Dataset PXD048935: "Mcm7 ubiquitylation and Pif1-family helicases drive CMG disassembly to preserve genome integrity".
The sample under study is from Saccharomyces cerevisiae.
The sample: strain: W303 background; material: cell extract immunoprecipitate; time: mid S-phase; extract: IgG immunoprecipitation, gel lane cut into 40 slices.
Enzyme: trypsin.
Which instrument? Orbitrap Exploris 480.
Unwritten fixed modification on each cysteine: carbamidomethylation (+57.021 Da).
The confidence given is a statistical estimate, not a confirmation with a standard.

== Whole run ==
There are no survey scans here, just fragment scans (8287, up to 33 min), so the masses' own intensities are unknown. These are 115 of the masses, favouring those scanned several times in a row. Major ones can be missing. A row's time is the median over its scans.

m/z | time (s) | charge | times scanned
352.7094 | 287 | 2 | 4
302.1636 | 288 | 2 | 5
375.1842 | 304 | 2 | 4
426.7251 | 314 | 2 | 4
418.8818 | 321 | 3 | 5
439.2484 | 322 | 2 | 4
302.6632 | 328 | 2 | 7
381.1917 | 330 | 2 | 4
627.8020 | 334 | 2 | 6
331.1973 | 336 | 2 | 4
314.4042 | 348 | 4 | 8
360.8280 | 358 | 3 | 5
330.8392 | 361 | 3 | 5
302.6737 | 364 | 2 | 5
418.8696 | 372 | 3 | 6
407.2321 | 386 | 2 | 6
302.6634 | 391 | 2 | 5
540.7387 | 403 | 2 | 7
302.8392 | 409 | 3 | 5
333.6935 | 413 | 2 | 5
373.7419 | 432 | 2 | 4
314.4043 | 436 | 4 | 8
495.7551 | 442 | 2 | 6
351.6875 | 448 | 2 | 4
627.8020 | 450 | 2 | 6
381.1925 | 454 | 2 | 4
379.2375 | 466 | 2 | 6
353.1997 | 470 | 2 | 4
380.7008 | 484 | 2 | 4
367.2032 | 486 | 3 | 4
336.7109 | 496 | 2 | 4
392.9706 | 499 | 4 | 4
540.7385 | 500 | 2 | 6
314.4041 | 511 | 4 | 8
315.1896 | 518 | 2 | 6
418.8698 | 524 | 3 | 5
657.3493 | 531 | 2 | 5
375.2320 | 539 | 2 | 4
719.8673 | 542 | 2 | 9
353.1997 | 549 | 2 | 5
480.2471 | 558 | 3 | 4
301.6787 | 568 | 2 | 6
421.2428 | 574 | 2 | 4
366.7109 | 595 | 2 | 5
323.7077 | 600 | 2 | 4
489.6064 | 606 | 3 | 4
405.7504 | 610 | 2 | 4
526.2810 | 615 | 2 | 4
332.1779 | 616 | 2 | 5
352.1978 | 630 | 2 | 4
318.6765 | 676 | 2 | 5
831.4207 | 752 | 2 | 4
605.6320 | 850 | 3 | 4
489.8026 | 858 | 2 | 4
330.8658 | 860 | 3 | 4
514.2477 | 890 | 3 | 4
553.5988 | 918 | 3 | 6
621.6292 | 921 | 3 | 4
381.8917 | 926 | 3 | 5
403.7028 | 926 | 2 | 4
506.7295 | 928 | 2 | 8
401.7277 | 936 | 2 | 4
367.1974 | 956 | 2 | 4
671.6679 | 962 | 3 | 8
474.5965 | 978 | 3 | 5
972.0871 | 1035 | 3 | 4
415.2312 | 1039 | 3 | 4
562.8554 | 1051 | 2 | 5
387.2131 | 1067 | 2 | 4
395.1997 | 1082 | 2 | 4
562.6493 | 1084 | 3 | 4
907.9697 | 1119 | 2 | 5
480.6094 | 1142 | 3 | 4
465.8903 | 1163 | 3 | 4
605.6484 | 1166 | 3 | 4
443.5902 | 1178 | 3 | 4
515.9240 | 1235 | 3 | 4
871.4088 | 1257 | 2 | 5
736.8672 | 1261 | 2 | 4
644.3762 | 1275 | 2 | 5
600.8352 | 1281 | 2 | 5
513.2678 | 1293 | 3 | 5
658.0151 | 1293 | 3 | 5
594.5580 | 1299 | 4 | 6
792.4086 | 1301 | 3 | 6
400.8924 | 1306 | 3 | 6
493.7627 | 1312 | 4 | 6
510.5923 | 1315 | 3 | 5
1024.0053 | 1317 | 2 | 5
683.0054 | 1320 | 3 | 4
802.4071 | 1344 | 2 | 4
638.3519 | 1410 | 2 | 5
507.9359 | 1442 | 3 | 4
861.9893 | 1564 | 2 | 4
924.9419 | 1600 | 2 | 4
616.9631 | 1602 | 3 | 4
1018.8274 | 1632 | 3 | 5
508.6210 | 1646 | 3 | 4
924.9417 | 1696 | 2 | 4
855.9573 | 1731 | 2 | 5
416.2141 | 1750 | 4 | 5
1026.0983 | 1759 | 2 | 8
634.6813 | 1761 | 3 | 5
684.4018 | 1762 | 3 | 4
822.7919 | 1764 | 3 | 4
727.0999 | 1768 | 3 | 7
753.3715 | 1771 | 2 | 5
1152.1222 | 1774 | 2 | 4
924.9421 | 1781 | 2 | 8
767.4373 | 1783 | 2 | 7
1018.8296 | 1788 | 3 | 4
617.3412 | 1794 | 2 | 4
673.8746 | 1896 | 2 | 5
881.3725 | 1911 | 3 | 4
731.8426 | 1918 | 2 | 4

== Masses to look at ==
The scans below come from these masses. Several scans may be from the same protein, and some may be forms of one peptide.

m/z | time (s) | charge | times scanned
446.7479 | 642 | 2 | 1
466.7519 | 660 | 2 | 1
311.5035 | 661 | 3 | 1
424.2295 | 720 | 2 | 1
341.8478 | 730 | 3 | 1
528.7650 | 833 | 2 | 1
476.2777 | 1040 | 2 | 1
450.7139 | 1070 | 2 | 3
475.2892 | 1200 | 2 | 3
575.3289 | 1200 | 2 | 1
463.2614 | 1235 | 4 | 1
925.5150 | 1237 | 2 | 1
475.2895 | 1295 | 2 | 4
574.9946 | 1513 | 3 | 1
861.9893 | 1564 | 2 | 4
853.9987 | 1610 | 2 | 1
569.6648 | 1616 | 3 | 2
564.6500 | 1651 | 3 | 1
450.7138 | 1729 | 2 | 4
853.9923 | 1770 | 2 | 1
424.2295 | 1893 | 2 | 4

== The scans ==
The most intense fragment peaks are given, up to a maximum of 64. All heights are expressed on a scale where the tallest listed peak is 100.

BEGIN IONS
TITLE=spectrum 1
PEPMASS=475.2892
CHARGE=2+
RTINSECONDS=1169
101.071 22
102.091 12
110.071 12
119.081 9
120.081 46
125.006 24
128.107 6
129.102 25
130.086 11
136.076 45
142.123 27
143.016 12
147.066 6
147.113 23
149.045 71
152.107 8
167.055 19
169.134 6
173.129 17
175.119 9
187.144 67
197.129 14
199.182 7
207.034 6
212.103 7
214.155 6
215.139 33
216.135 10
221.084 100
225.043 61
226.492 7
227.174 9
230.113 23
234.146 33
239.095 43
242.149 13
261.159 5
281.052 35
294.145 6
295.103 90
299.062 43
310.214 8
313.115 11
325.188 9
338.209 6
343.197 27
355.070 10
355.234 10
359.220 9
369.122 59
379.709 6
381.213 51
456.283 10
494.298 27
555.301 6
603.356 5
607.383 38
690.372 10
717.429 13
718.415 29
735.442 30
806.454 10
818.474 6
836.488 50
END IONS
Candidate peptides:
- ITQLLFSK: 0.99
Protein: Protein DIA2 (DIA2, Q08496)
Annotation: imm(Q) at 101.071; imm(F) at 120.081; y1-H2O at 129.102; y1-NH3 at 130.086; y1 at 147.113; a2 at 187.144; b2-H2O at 197.129; b2 at 215.139; y2-H2O at 216.135; y2 at 234.146; b3-H2O at 325.188; b3 at 343.197; int QLL at 355.234; y6-H2O 2+ at 359.220; y3 at 381.213; b4 at 456.283; y4 at 494.298; y5 at 607.383; y6-H2O at 717.429; y6-NH3 at 718.415; y6 at 735.442; y7-H2O at 818.474; y7 at 836.488

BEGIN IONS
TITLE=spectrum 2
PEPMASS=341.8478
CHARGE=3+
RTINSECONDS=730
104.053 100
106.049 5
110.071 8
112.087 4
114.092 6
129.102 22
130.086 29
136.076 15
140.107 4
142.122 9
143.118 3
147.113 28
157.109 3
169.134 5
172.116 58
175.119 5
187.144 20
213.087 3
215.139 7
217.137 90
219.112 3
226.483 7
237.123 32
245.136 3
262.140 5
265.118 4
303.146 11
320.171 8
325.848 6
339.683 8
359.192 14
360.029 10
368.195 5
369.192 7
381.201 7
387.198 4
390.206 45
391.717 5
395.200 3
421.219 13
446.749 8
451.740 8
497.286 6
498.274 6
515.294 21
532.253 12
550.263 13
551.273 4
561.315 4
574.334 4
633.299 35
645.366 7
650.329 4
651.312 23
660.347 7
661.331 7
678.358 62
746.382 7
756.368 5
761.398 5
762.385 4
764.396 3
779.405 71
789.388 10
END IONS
Candidate peptides:
- MITYRPDK: 0.99
Protein: Protein DIA2 (DIA2, Q08496)
Annotation: imm(M) at 104.053; imm(R-NH3) at 112.087; y1-H2O at 129.102; y1-NH3 at 130.086; imm(Y) at 136.076; y1 at 147.113; int IT-CO at 187.144; int PD at 213.087; int IT at 215.139; a2 at 217.137; int TY-CO at 237.123; y2 at 262.140; int TY at 265.118; int YR at 320.171; y5 2+ at 339.683; y3 at 359.192; y6-H2O 2+ at 381.201; y6 2+ at 390.206; int TYR at 421.219; y7 2+ at 446.749; y4-H2O at 497.286; y4 at 515.294; int YRPD at 532.253; y5-H2O at 660.347; y5-NH3 at 661.331; y5 at 678.358; y6-H2O at 761.398; y6 at 779.405

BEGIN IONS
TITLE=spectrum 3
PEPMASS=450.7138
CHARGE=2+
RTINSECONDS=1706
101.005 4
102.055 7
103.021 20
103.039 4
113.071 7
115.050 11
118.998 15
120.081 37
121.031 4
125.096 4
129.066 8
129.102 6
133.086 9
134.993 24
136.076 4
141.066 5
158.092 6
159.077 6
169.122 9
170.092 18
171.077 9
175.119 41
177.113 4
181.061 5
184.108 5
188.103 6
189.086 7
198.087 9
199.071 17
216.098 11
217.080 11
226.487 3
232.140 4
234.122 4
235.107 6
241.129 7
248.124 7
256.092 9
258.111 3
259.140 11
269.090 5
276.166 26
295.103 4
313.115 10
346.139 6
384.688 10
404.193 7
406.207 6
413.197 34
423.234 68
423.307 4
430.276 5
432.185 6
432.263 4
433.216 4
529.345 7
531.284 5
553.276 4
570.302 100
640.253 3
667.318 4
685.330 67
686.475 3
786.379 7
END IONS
Candidate peptides:
- GGTDFFTR: 0.99
Protein: Protein DIA2 (DIA2, Q08496)
Annotation: b2 at 115.050; imm(F) at 120.081; int GT-H2O at 141.066; y1-NH3 at 158.092; int GT at 159.077; y1 at 175.119; a3 at 188.103; int TD-CO at 189.086; b3-H2O at 198.087; int TD-H2O at 199.071; b3 at 216.098; int TD at 217.080; y2-NH3 at 259.140; y2 at 276.166; b4-H2O at 313.115; y6-H2O 2+ at 384.688; y3-NH3 at 406.207; y7-H2O 2+ at 413.197; y3 at 423.234; y4-NH3 at 553.276; y4 at 570.302; y5-H2O at 667.318; y5 at 685.330; y6 at 786.379

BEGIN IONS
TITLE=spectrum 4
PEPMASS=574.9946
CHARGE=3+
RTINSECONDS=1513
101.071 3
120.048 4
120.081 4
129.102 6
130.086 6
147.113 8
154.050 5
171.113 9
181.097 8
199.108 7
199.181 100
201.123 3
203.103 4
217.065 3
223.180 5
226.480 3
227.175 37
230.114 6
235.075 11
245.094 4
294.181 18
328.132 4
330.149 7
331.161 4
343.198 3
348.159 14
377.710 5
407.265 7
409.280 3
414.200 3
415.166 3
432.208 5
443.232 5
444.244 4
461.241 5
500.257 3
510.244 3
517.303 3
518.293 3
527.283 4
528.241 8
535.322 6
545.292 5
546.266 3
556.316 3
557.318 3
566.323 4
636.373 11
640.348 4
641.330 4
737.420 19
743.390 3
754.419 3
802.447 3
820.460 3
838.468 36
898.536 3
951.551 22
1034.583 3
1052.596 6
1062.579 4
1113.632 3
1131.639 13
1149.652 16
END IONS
Candidate peptides:
- LILSM[Oxidation]PTLTTTQIFK: 0.99
Protein: Protein DIA2 (DIA2, Q08496)
Annotation: imm(Q) at 101.071; imm(F) at 120.081; y1-H2O at 129.102; y1-NH3 at 130.086; y1 at 147.113; int PT-CO at 171.113; int PT-H2O at 181.097; int PT at 199.108; a2 at 199.181; int LS at 201.123; int TT at 203.103; int SM[Oxidation]-H2O at 217.065; b2 at 227.175; int TQ at 230.114; int SM[Oxidation] at 235.075; int M[Oxidation]P at 245.094; y2 at 294.181; int LSM[Oxidation]-H2O at 330.149; int TTQ at 331.161; int TQI at 343.198; int LSM[Oxidation] at 348.159; y3 at 407.265; b4-H2O at 409.280; int TTTQ at 432.208; int TTQI at 444.244; int ILSM[Oxidation] at 461.241; y4-NH3 at 518.293; y4 at 535.322; b5-H2O at 556.316; y10-H2O 2+ at 566.323; y5 at 636.373; y6 at 737.420; b7-H2O at 754.419; y7-H2O at 820.460; y7 at 838.468; y8 at 951.551; y9-H2O at 1034.583; y9 at 1052.596; y10-H2O at 1131.639; y10 at 1149.652

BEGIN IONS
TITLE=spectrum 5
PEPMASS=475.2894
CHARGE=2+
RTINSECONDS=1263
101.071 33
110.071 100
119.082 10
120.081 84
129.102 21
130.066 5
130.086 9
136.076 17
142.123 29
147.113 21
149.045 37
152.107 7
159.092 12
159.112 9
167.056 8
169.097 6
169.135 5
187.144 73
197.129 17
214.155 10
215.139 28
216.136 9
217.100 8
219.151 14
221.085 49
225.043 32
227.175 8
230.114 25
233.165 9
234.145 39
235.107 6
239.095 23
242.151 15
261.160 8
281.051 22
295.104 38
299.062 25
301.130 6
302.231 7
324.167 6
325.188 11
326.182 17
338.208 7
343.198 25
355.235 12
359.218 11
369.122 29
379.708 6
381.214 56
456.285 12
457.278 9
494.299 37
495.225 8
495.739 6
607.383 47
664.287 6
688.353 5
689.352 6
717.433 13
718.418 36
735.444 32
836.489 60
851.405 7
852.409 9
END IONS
The same precursor as scan 1, but 2 min later. Recurring here: that scan's b4, y1, y2, y3, y4, y5, y6 and y7.
Candidate peptides:
- ITQLLFSK: 0.99
Protein: Protein DIA2 (DIA2, Q08496)
Annotation: imm(Q) at 101.071; imm(F) at 120.081; y1-H2O at 129.102; y1-NH3 at 130.086; y1 at 147.113; a2 at 187.144; b2-H2O at 197.129; int QL-CO at 214.155; b2 at 215.139; y2-H2O at 216.136; int FS-H2O at 217.100; int LL at 227.175; int TQ at 230.114; int LF-CO at 233.165; y2 at 234.145; int FS at 235.107; int QL at 242.151; int LF at 261.160; b3-H2O at 325.188; b3 at 343.198; int QLL at 355.235; y6-H2O 2+ at 359.218; y3 at 381.214; b4 at 456.285; y4 at 494.299; y5 at 607.383; y6-H2O at 717.433; y6-NH3 at 718.418; y6 at 735.444; y7 at 836.489

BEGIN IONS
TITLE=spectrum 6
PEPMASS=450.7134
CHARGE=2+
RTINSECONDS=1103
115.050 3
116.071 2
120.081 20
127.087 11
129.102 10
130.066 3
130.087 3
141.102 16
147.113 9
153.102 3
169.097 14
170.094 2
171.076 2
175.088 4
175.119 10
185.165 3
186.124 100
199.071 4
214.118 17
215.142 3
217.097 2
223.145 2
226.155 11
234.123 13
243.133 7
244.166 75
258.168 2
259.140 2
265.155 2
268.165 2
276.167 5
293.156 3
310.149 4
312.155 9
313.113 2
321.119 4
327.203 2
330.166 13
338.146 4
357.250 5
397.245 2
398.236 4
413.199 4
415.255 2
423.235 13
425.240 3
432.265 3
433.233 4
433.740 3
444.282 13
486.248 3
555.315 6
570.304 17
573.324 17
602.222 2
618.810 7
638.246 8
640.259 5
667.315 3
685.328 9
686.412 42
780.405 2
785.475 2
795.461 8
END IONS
Same precursor as scan 3, but 10 min earlier. Shared peaks include scan 3's b2, y1, y2, y3, y4 and y5.
Candidate peptides:
- GGTDFFTR: 0.99
Protein: Protein DIA2 (DIA2, Q08496)
Annotation: b2 at 115.050; imm(F) at 120.081; y1 at 175.119; y2-NH3 at 259.140; y2 at 276.167; b4-H2O at 313.113; y7-H2O 2+ at 413.199; y3 at 423.235; y4 at 570.304; y5-H2O at 667.315; y5 at 685.328

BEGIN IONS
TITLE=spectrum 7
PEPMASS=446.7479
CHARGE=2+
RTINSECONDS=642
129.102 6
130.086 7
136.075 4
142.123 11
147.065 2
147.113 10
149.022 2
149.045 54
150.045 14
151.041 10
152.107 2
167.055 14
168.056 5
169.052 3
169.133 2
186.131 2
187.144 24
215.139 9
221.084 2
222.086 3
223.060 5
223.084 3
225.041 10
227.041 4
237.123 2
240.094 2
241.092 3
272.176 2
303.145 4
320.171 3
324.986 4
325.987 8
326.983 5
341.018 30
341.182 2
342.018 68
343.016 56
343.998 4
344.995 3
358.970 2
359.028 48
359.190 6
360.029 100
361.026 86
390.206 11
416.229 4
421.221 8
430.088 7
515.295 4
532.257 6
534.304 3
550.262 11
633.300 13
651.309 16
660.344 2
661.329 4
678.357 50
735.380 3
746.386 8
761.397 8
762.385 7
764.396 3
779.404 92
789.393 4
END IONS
Compared with scan 2, this peptide measures about 131.04 Da lighter. Recurring here: that scan's y1, y3, y4, y5, y6 and y6 2+.
Candidate peptides:
- ITYRPDK: 0.98
Protein: Protein DIA2 (DIA2, Q08496)
Annotation: y1-H2O at 129.102; y1-NH3 at 130.086; imm(Y) at 136.075; y1 at 147.113; a2 at 187.144; b2 at 215.139; y3-H2O at 341.182; y3 at 359.190; y6 2+ at 390.206; int TYR at 421.221; y4 at 515.295; b4 at 534.304; y5-H2O at 660.344; y5-NH3 at 661.329; y5 at 678.357; b6 at 746.386; y6-H2O at 761.397; y6-NH3 at 762.385; y6 at 779.404

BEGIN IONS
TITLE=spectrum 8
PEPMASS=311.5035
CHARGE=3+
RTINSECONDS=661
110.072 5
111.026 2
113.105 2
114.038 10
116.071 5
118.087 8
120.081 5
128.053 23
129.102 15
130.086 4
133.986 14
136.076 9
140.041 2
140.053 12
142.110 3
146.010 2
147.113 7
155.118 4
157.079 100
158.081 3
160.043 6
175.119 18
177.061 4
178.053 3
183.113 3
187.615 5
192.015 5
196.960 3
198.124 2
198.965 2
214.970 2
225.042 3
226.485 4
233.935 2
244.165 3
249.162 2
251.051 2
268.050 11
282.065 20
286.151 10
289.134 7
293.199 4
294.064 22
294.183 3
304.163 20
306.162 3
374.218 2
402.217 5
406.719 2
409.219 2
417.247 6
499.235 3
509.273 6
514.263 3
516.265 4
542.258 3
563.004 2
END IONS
Candidate peptides:
- KCINIER: 0.98
Protein: Protein DIA2 (DIA2, Q08496)
Annotation: y1 at 175.119; y2-H2O at 286.151; b2 at 289.134; y2 at 304.163; b3 at 402.217; y3 at 417.247; b4-NH3 at 499.235; y4-NH3 at 514.263; b4 at 516.265

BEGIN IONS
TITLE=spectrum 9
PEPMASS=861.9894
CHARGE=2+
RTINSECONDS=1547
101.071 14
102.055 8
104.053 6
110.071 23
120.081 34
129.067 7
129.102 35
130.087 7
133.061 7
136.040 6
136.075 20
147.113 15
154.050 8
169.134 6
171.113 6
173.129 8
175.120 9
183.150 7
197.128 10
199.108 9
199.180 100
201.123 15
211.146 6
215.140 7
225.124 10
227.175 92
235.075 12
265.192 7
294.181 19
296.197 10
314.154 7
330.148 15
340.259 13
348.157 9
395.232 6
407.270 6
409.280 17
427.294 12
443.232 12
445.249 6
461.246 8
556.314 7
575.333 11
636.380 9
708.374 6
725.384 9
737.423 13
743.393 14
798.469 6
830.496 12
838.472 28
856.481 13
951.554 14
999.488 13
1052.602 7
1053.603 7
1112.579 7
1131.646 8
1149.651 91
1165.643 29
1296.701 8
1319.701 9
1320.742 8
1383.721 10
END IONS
The same neutral mass as scan 4, in a different charge state. Shared peaks include that scan's y2, y3, y5, y6, y7, y8, y9 and y10.
Candidate peptides:
- LILSM[Oxidation]PTLTTTQIFK: 0.99
Protein: Protein DIA2 (DIA2, Q08496)
Annotation: imm(Q) at 101.071; imm(M) at 104.053; imm(F) at 120.081; y1-H2O at 129.102; y1-NH3 at 130.087; y1 at 147.113; int PT-CO at 171.113; int LS-CO at 173.129; int TL-H2O at 197.128; int PT at 199.108; a2 at 199.180; int LS at 201.123; int TL at 215.140; b2 at 227.175; int SM[Oxidation] at 235.075; y2 at 294.181; int LSM[Oxidation]-H2O at 330.148; b3 at 340.259; int LSM[Oxidation] at 348.157; y3 at 407.270; b4-H2O at 409.280; b4 at 427.294; int ILSM[Oxidation] at 461.246; b5-H2O at 556.314; y10 2+ at 575.333; y5 at 636.380; y6 at 737.423; y7 at 838.472; y8 at 951.554; y9 at 1052.602; y9 M+1 at 1053.603; y10-H2O at 1131.646; y10 at 1149.651; y11 at 1296.701; y12 at 1383.721

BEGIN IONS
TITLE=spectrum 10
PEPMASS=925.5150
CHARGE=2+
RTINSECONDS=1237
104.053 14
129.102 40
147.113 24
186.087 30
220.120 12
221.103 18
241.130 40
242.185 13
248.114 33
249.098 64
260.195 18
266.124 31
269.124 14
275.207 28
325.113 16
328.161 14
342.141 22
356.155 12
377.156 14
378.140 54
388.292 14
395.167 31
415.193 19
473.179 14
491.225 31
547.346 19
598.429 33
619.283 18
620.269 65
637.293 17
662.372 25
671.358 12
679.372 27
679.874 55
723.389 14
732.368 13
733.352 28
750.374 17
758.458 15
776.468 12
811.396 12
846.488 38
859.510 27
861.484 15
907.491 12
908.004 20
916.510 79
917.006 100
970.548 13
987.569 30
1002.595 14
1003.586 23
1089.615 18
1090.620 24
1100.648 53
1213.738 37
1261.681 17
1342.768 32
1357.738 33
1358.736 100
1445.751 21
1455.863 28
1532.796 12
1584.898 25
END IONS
Candidate peptides:
- QHELEILQTCPLLKK: 0.99
Protein: Protein DIA2 (DIA2, Q08496)
Annotation: y1-H2O at 129.102; y1 at 147.113; int LK at 242.185; b2-H2O at 248.114; b2-NH3 at 249.098; b2 at 266.124; y2 at 275.207; b3-H2O at 377.156; b3-NH3 at 378.140; y3 at 388.292; b3 at 395.167; b4-NH3 at 491.225; y5 at 598.429; b5-H2O at 619.283; b5-NH3 at 620.269; b5 at 637.293; b6-H2O at 732.368; b6-NH3 at 733.352; b6 at 750.374; y6 at 758.458; y7 at 859.510; y14 2+ at 861.484; parent-H2O 2+ at 916.510; parent-NH3 2+ at 917.006; y8-NH3 at 970.548; y8 at 987.569; y9 at 1100.648; y10 at 1213.738; y11 at 1342.768; y12 at 1455.863; y13 at 1584.898

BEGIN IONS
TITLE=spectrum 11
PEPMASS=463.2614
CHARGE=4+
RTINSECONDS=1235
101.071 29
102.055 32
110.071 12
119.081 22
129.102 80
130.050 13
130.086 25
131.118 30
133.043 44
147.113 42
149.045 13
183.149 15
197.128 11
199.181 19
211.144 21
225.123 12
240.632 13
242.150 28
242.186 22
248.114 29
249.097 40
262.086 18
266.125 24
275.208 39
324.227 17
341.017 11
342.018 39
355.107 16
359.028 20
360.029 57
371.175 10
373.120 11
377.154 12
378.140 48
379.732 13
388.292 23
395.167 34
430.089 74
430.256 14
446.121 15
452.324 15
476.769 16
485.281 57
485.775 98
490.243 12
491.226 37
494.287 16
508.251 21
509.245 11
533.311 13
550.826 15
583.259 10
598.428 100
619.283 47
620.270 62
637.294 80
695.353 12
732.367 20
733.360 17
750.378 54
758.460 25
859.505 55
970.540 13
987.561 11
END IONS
The same neutral mass as scan 10, in a different charge state and at about the same time. Shared peaks include scan 10's b6, y1, y2, y3, y5, y6, y7 and y8.
Candidate peptides:
- QHELEILQTCPLLKK: 0.99
Protein: Protein DIA2 (DIA2, Q08496)
Annotation: a1 at 101.071; imm(E) at 102.055; imm(H) at 110.071; y1-H2O at 129.102; y1-NH3 at 130.086; imm(C(cam)) at 133.043; y1 at 147.113; int PL-CO at 183.149; int PL at 211.144; int LQ at 242.150; int LK at 242.186; b2-H2O at 248.114; b2-NH3 at 249.097; int TC at 262.086; b2 at 266.125; y2 at 275.208; int PLL at 324.227; int CPL at 371.175; b3-H2O at 377.154; b3-NH3 at 378.140; y6 2+ at 379.732; y3 at 388.292; b3 at 395.167; y7 2+ at 430.256; int PLLK at 452.324; y8-H2O 2+ at 485.281; y8-NH3 2+ at 485.775; b4-H2O at 490.243; b4-NH3 at 491.226; y8 2+ at 494.287; b4 at 508.251; y9 2+ at 550.826; y5 at 598.428; b5-H2O at 619.283; b5-NH3 at 620.270; b5 at 637.294; b6-H2O at 732.367; b6 at 750.378; y6 at 758.460; y7 at 859.505; y8-NH3 at 970.540; y8 at 987.561

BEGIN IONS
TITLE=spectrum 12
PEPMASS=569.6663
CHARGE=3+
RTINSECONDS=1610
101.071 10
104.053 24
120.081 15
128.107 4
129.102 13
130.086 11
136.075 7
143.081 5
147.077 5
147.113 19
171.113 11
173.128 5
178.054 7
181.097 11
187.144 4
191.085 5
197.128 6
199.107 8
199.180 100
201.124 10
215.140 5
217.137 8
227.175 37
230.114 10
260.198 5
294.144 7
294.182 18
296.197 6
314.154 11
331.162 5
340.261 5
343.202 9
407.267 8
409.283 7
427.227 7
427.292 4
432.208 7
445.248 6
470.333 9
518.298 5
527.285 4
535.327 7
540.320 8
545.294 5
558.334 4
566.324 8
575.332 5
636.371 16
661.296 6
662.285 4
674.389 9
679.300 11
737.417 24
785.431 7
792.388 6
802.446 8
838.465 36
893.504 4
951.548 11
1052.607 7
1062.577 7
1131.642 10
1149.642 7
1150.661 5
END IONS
Compared with scan 4, the neutral mass is about 15.98 Da lighter. Recurring here: scan 4's y3, y4, y5, y6, y7, y8, y9 and y10.
Candidate peptides:
- LILSMPTLTTTQIFK: 0.99
Protein: Protein DIA2 (DIA2, Q08496)
Annotation: imm(Q) at 101.071; imm(M) at 104.053; imm(F) at 120.081; y1-H2O at 129.102; y1-NH3 at 130.086; y1 at 147.113; int PT-CO at 171.113; int LS-CO at 173.128; int PT-H2O at 181.097; int TL-CO at 187.144; int TL-H2O at 197.128; int PT at 199.107; a2 at 199.180; int LS at 201.124; int TL at 215.140; b2 at 227.175; int TQ at 230.114; y2 at 294.182; int TTQ at 331.162; b3 at 340.261; y3 at 407.267; b4-H2O at 409.283; b4 at 427.292; int TTTQ at 432.208; int ILSM at 445.248; y4-NH3 at 518.298; y4 at 535.327; b5-H2O at 540.320; b5 at 558.334; y10-H2O 2+ at 566.324; y10 2+ at 575.332; y5 at 636.371; y6 at 737.417; y7 at 838.465; y8 at 951.548; y9 at 1052.607; y10-H2O at 1131.642; y10 at 1149.642

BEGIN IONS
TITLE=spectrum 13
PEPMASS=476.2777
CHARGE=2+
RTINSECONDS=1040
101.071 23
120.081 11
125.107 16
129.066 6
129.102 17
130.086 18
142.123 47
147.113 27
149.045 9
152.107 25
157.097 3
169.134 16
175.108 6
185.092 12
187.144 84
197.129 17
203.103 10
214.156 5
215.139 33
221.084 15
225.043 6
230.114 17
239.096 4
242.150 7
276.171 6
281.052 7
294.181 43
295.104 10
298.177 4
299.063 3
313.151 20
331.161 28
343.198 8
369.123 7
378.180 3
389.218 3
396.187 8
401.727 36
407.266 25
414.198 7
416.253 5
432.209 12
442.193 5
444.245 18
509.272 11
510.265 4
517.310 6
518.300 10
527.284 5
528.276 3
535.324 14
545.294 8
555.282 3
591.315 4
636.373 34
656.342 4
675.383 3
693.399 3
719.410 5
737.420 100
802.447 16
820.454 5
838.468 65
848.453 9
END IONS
Compared with scan 12, this peptide measures about 755.44 Da lighter. Recurring here: that scan's y1, y2, y3, y4, y5, y6 and y7.
Candidate peptides:
- LTTTQIFK: 0.99
Protein: Protein DIA2 (DIA2, Q08496)
Annotation: imm(Q) at 101.071; imm(F) at 120.081; y1-H2O at 129.102; y1-NH3 at 130.086; y1 at 147.113; int TT-CO at 175.108; int TT-H2O at 185.092; a2 at 187.144; b2-H2O at 197.129; int TT at 203.103; int QI-CO at 214.156; b2 at 215.139; int TQ at 230.114; int QI at 242.150; y2-H2O at 276.171; y2 at 294.181; b3-H2O at 298.177; int TTQ-H2O at 313.151; int TTQ at 331.161; int TQI at 343.198; int QIF at 389.218; y3 at 407.266; int TTTQ at 432.209; int TTQI at 444.245; y4-H2O at 517.310; y4-NH3 at 518.300; b5-H2O at 527.284; y4 at 535.324; b5 at 545.294; y5 at 636.373; y6-H2O at 719.410; y6 at 737.420; y7-H2O at 820.454; y7 at 838.468

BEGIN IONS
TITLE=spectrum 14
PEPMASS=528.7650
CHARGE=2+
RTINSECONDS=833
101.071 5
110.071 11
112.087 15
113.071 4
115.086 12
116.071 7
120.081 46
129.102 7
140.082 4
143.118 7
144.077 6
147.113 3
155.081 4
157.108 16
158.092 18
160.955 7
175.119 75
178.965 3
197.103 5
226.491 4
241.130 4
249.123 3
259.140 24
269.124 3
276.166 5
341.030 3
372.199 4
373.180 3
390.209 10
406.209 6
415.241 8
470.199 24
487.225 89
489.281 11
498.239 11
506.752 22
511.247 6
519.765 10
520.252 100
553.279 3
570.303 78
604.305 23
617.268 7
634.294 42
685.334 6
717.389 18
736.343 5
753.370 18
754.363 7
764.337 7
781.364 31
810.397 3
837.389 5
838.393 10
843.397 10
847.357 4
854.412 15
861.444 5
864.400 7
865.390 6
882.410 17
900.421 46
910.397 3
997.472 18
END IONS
Relative to scan 3, the neutral mass is about 156.10 Da heavier. The peaks in common include scan 3's y1, y2, y4 and y5. Moved by the same mass: scan 3's b3 to 372.199 (b4 here).
Candidate peptides:
- RGGTDFFTR: 0.99
Protein: Protein DIA2 (DIA2, Q08496)
Annotation: imm(R-NH3) at 112.087; imm(F) at 120.081; y1-H2O at 157.108; y1-NH3 at 158.092; y1 at 175.119; b2-NH3 at 197.103; int FT at 249.123; y2-NH3 at 259.140; y2 at 276.166; b4 at 372.199; y3-NH3 at 406.209; b5-NH3 at 470.199; b5 at 487.225; parent-NH3 2+ at 520.252; y4-NH3 at 553.279; y4 at 570.303; b6-NH3 at 617.268; b6 at 634.294; y5 at 685.334; a7 at 753.370; b7-NH3 at 764.337; b7 at 781.364; y7 at 843.397; a8 at 854.412; b8-H2O at 864.400; b8-NH3 at 865.390; b8 at 882.410; y8 at 900.421

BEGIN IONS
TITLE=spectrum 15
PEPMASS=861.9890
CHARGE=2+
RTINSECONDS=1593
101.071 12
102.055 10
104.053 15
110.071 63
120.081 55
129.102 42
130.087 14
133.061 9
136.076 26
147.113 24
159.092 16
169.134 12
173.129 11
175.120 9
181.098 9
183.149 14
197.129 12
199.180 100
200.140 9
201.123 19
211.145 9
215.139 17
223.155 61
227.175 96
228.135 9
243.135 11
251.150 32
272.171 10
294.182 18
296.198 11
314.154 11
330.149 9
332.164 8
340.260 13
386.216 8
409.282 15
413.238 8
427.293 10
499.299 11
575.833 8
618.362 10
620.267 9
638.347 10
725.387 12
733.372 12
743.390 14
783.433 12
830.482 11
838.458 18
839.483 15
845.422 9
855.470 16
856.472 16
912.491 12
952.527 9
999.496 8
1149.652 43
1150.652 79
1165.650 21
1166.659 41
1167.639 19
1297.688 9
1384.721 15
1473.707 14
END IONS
Same precursor as scan 9. The peaks in common include that scan's b2, b3, b4, y1, y2, y7 and y10.
Candidate peptides:
- LILSM[Oxidation]PTLTTTQIFK: 0.99
Protein: Protein DIA2 (DIA2, Q08496)
Annotation: imm(Q) at 101.071; imm(M) at 104.053; imm(F) at 120.081; y1-H2O at 129.102; y1-NH3 at 130.087; y1 at 147.113; a2 at 199.180; b2 at 227.175; y2 at 294.182; b3 at 340.260; b4-H2O at 409.282; int PTLT at 413.238; b4 at 427.293; y5-H2O at 618.362; y7 at 838.458; y10 at 1149.652

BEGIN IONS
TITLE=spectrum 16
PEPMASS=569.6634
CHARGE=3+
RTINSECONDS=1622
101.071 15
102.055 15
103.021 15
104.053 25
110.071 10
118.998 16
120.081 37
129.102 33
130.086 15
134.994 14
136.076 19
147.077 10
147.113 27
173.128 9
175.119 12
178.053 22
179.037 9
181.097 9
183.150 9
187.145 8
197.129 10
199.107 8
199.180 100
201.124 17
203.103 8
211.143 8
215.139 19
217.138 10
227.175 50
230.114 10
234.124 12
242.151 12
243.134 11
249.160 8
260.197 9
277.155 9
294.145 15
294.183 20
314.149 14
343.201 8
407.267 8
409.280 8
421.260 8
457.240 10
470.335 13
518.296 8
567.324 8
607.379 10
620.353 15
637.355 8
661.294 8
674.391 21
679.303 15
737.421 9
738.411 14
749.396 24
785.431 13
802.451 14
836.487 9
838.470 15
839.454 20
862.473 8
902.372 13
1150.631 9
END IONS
Same precursor as scan 12 and at about the same time. The peaks in common include scan 12's b2, y1, y2, y3, y6 and y7.
Candidate peptides:
- LILSMPTLTTTQIFK: 0.90
Protein: Protein DIA2 (DIA2, Q08496)
Annotation: imm(Q) at 101.071; imm(M) at 104.053; imm(F) at 120.081; y1-H2O at 129.102; y1-NH3 at 130.086; y1 at 147.113; a2 at 199.180; b2 at 227.175; y2-NH3 at 277.155; y2 at 294.183; int TQI at 343.201; y3 at 407.267; b4-H2O at 409.280; y4-NH3 at 518.296; y6 at 737.421; y7 at 838.470

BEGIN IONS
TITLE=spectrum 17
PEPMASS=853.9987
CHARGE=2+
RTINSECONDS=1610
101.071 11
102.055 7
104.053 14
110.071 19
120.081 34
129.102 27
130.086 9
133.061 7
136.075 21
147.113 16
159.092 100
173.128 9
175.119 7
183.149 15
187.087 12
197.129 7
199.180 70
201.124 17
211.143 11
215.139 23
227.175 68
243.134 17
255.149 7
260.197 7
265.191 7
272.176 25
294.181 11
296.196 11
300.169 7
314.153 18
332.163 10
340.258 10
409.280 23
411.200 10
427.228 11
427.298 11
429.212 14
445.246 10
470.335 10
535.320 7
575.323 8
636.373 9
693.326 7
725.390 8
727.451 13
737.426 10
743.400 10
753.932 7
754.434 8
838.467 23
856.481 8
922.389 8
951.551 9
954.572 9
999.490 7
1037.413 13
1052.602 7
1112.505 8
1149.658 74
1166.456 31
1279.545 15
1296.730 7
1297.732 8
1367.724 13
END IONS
The same neutral mass as scan 12, at another charge and at about the same time. Shared peaks include scan 12's y4, y5, y6, y7, y8, y9, y10 and y10 2+.
Candidate peptides:
- LILSMPTLTTTQIFK: 0.90
Protein: Protein DIA2 (DIA2, Q08496)
Annotation: imm(Q) at 101.071; imm(M) at 104.053; imm(F) at 120.081; y1-H2O at 129.102; y1-NH3 at 130.086; y1 at 147.113; int LS-CO at 173.128; int TL-H2O at 197.129; a2 at 199.180; int LS at 201.124; int TL at 215.139; b2 at 227.175; y2 at 294.181; int LSM-H2O at 314.153; int LSM at 332.163; b3 at 340.258; b4-H2O at 409.280; b4 at 427.298; int ILSM at 445.246; y4 at 535.320; y10 2+ at 575.323; y5 at 636.373; y6 at 737.426; y7 at 838.467; y8 at 951.551; y9 at 1052.602; y10 at 1149.658; y12 at 1367.724

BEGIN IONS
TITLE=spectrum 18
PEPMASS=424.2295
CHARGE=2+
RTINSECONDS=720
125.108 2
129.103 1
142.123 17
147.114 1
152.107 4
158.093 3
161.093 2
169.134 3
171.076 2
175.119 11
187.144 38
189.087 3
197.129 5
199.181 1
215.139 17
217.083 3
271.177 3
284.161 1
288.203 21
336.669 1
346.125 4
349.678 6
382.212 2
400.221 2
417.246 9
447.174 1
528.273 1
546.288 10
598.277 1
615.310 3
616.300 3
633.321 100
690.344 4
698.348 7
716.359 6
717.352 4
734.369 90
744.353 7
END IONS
Candidate peptides:
- ITSEELR: 0.99
Protein: Protein DIA2 (DIA2, Q08496)
Annotation: y1-NH3 at 158.093; int TS-CO at 161.093; int TS-H2O at 171.076; y1 at 175.119; a2 at 187.144; int TS at 189.087; b2-H2O at 197.129; b2 at 215.139; int SE at 217.083; y2-NH3 at 271.177; b3-H2O at 284.161; y2 at 288.203; int SEE at 346.125; y3-NH3 at 400.221; y3 at 417.246; int TSEE at 447.174; y4-H2O at 528.273; y4 at 546.288; y5-H2O at 615.310; y5-NH3 at 616.300; y5 at 633.321; y6-H2O at 716.359; y6 at 734.369

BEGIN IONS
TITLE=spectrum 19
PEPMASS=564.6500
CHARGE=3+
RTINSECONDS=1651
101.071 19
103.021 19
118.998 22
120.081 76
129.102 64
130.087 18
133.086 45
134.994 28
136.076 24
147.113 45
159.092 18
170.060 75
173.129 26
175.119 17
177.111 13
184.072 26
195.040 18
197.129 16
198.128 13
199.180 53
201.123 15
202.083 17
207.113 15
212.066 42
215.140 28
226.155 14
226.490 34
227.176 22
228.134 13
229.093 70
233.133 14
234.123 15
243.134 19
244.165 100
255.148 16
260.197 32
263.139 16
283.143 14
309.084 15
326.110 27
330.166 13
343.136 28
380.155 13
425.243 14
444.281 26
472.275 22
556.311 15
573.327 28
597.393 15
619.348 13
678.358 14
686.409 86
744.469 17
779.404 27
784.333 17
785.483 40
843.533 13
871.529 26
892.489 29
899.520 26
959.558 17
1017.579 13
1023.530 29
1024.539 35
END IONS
Relative to scan 2, the neutral mass is about 668.41 Da heavier. Recurring here: scan 2's y1, y5 and y6.
Candidate peptides:
- LLELSLMITYRPDK: 0.85
Protein: Protein DIA2 (DIA2, Q08496)
Annotation: y1-H2O at 129.102; y1-NH3 at 130.087; imm(Y) at 136.076; y1 at 147.113; a2 at 199.180; b2 at 227.176; y5 at 678.358; y6 at 779.404; y7 at 892.489; y8 at 1023.530; y8 M+1 at 1024.539
Probable second peptide in the scan: NNNVLESLPK [z=2] - b2 at 229.093; y2 at 244.165; b3 at 343.136; y4 at 444.281; y5 at 573.327; y6 at 686.409; y8 at 899.520

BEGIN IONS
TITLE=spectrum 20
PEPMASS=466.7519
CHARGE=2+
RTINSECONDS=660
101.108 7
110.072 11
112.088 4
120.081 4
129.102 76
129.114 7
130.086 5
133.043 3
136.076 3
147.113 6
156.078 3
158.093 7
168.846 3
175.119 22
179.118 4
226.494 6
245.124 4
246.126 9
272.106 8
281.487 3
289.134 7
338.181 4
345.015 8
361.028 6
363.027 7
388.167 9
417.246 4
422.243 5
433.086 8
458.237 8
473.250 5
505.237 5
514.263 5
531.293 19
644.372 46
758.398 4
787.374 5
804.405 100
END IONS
The same neutral mass as scan 8, in a different charge state and at about the same time. Recurring here: that scan's b2, y1 and y3.
Candidate peptides:
- KCINIER: 0.99
Protein: Protein DIA2 (DIA2, Q08496)
Annotation: a1 at 101.108; imm(R-NH3) at 112.088; imm(R) at 129.114; imm(C(cam)) at 133.043; y1-NH3 at 158.093; y1 at 175.119; b2-NH3 at 272.106; b2 at 289.134; int CIN at 388.167; y3 at 417.246; parent-NH3 2+ at 458.237; y4-NH3 at 514.263; y4 at 531.293; y5 at 644.372; b6 at 758.398; y6-NH3 at 787.374; y6 at 804.405

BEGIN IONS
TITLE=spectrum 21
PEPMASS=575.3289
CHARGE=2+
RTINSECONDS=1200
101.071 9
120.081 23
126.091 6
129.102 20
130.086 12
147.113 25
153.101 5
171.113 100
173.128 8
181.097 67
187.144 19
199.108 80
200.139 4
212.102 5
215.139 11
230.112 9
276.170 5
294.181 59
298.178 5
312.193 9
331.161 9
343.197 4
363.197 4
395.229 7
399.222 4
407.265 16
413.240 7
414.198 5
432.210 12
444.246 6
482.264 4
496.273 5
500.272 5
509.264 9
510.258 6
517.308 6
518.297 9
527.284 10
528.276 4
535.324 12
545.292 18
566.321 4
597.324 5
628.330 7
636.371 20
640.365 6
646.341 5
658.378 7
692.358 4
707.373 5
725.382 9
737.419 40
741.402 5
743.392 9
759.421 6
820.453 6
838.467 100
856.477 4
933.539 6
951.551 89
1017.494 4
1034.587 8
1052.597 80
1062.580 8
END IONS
Relative to scan 13, the neutral mass is about 198.10 Da heavier. The peaks in common include scan 13's y1, y2, y3, y4, y5, y6 and y7. Moved by the same mass: that scan's b2 to 413.240 (b4 here), b5 to 743.392 (b7 here).
Candidate peptides:
- PTLTTTQIFK: 0.99
Protein: Protein DIA2 (DIA2, Q08496)
Annotation: imm(Q) at 101.071; imm(F) at 120.081; y1-H2O at 129.102; y1-NH3 at 130.086; y1 at 147.113; a2 at 171.113; b2-H2O at 181.097; int TL-CO at 187.144; b2 at 199.108; int TQ-H2O at 212.102; int TL at 215.139; int TQ at 230.112; y2-H2O at 276.170; y2 at 294.181; b3 at 312.193; int TTQ at 331.161; int TQI at 343.197; b4-H2O at 395.229; y3 at 407.265; b4 at 413.240; int TTTQ at 432.210; int TTQI at 444.246; b5-H2O at 496.273; y4-NH3 at 518.297; y4 at 535.324; parent-H2O 2+ at 566.321; b6-H2O at 597.324; y5 at 636.371; b7-H2O at 725.382; y6 at 737.419; b7 at 743.392; y7-H2O at 820.453; y7 at 838.467; b8 at 856.477; y8-H2O at 933.539; y8 at 951.551; y9-H2O at 1034.587; y9 at 1052.597

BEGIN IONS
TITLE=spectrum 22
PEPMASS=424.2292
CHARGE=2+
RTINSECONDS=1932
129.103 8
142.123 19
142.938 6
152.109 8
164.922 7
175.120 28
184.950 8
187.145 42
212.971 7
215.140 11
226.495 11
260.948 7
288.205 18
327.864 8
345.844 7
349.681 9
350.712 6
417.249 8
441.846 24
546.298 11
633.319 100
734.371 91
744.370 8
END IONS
The same precursor as scan 18, but 20 min later. Recurring here: that scan's b2, y1, y2, y3, y5 and y6.
Candidate peptides:
- ITSEELR: 0.99
Protein: Protein DIA2 (DIA2, Q08496)
Annotation: y1 at 175.120; a2 at 187.145; b2 at 215.140; y2 at 288.205; y3 at 417.249; y5 at 633.319; y6 at 734.371

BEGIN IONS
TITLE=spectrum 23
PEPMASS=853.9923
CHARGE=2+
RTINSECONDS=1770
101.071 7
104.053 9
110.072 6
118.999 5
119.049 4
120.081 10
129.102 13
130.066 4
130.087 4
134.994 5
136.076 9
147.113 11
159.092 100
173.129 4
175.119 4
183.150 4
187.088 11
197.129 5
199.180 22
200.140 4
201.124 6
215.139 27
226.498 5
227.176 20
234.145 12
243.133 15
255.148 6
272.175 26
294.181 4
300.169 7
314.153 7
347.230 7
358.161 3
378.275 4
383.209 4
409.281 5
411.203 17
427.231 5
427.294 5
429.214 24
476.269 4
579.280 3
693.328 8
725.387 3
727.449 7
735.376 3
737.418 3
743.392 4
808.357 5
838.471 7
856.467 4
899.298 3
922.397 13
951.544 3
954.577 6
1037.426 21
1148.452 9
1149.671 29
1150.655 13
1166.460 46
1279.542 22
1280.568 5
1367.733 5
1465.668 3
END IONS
Same neutral mass as scan 16, in a different charge state, but 2 min later. Shared peaks include that scan's b2, y1, y2, y6 and y7.
Candidate peptides:
- LILSMPTLTTTQIFK: 0.99
Protein: Protein DIA2 (DIA2, Q08496)
Annotation: imm(Q) at 101.071; imm(M) at 104.053; imm(F) at 120.081; y1-H2O at 129.102; y1-NH3 at 130.087; y1 at 147.113; a2 at 199.180; b2 at 227.176; y2 at 294.181; b4-H2O at 409.281; b4 at 427.294; int LSMP at 429.214; y6 at 737.418; y7 at 838.471; y8 at 951.544; y10 at 1149.671; y12 at 1367.733

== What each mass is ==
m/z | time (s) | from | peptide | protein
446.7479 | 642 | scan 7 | ITYRPDK | DIA2
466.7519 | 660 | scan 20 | KCINIER | DIA2
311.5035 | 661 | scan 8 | KCINIER | DIA2
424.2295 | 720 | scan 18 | ITSEELR | DIA2
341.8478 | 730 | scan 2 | MITYRPDK | DIA2
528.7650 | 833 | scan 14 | RGGTDFFTR | DIA2
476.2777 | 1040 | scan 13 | LTTTQIFK | DIA2
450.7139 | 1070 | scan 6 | GGTDFFTR | DIA2
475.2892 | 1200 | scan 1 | ITQLLFSK | DIA2
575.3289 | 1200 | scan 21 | PTLTTTQIFK | DIA2
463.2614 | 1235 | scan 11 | QHELEILQTCPLLKK | DIA2
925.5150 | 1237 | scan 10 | QHELEILQTCPLLKK | DIA2
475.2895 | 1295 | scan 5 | ITQLLFSK | DIA2
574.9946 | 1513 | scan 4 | LILSM[Oxidation]PTLTTTQIFK | DIA2
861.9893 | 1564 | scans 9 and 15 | LILSM[Oxidation]PTLTTTQIFK | DIA2
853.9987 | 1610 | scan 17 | LILSMPTLTTTQIFK | DIA2
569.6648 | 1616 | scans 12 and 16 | LILSMPTLTTTQIFK | DIA2
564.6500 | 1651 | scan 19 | LLELSLMITYRPDK | DIA2
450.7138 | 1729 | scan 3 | GGTDFFTR | DIA2
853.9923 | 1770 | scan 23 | LILSMPTLTTTQIFK | DIA2
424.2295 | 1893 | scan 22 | ITSEELR | DIA2

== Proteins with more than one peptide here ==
- Scans 1, 2, 3, 4, 5, 6, 7, 8, 9, 10, 11, 12, 13, 14, 15, 16, 17, 18, 19, 20, 21, 22 and 23: 12 peptides of Protein DIA2 (DIA2, Q08496). These scans cover residues 290-304, 307-328 and 332-369 of its 732 residues.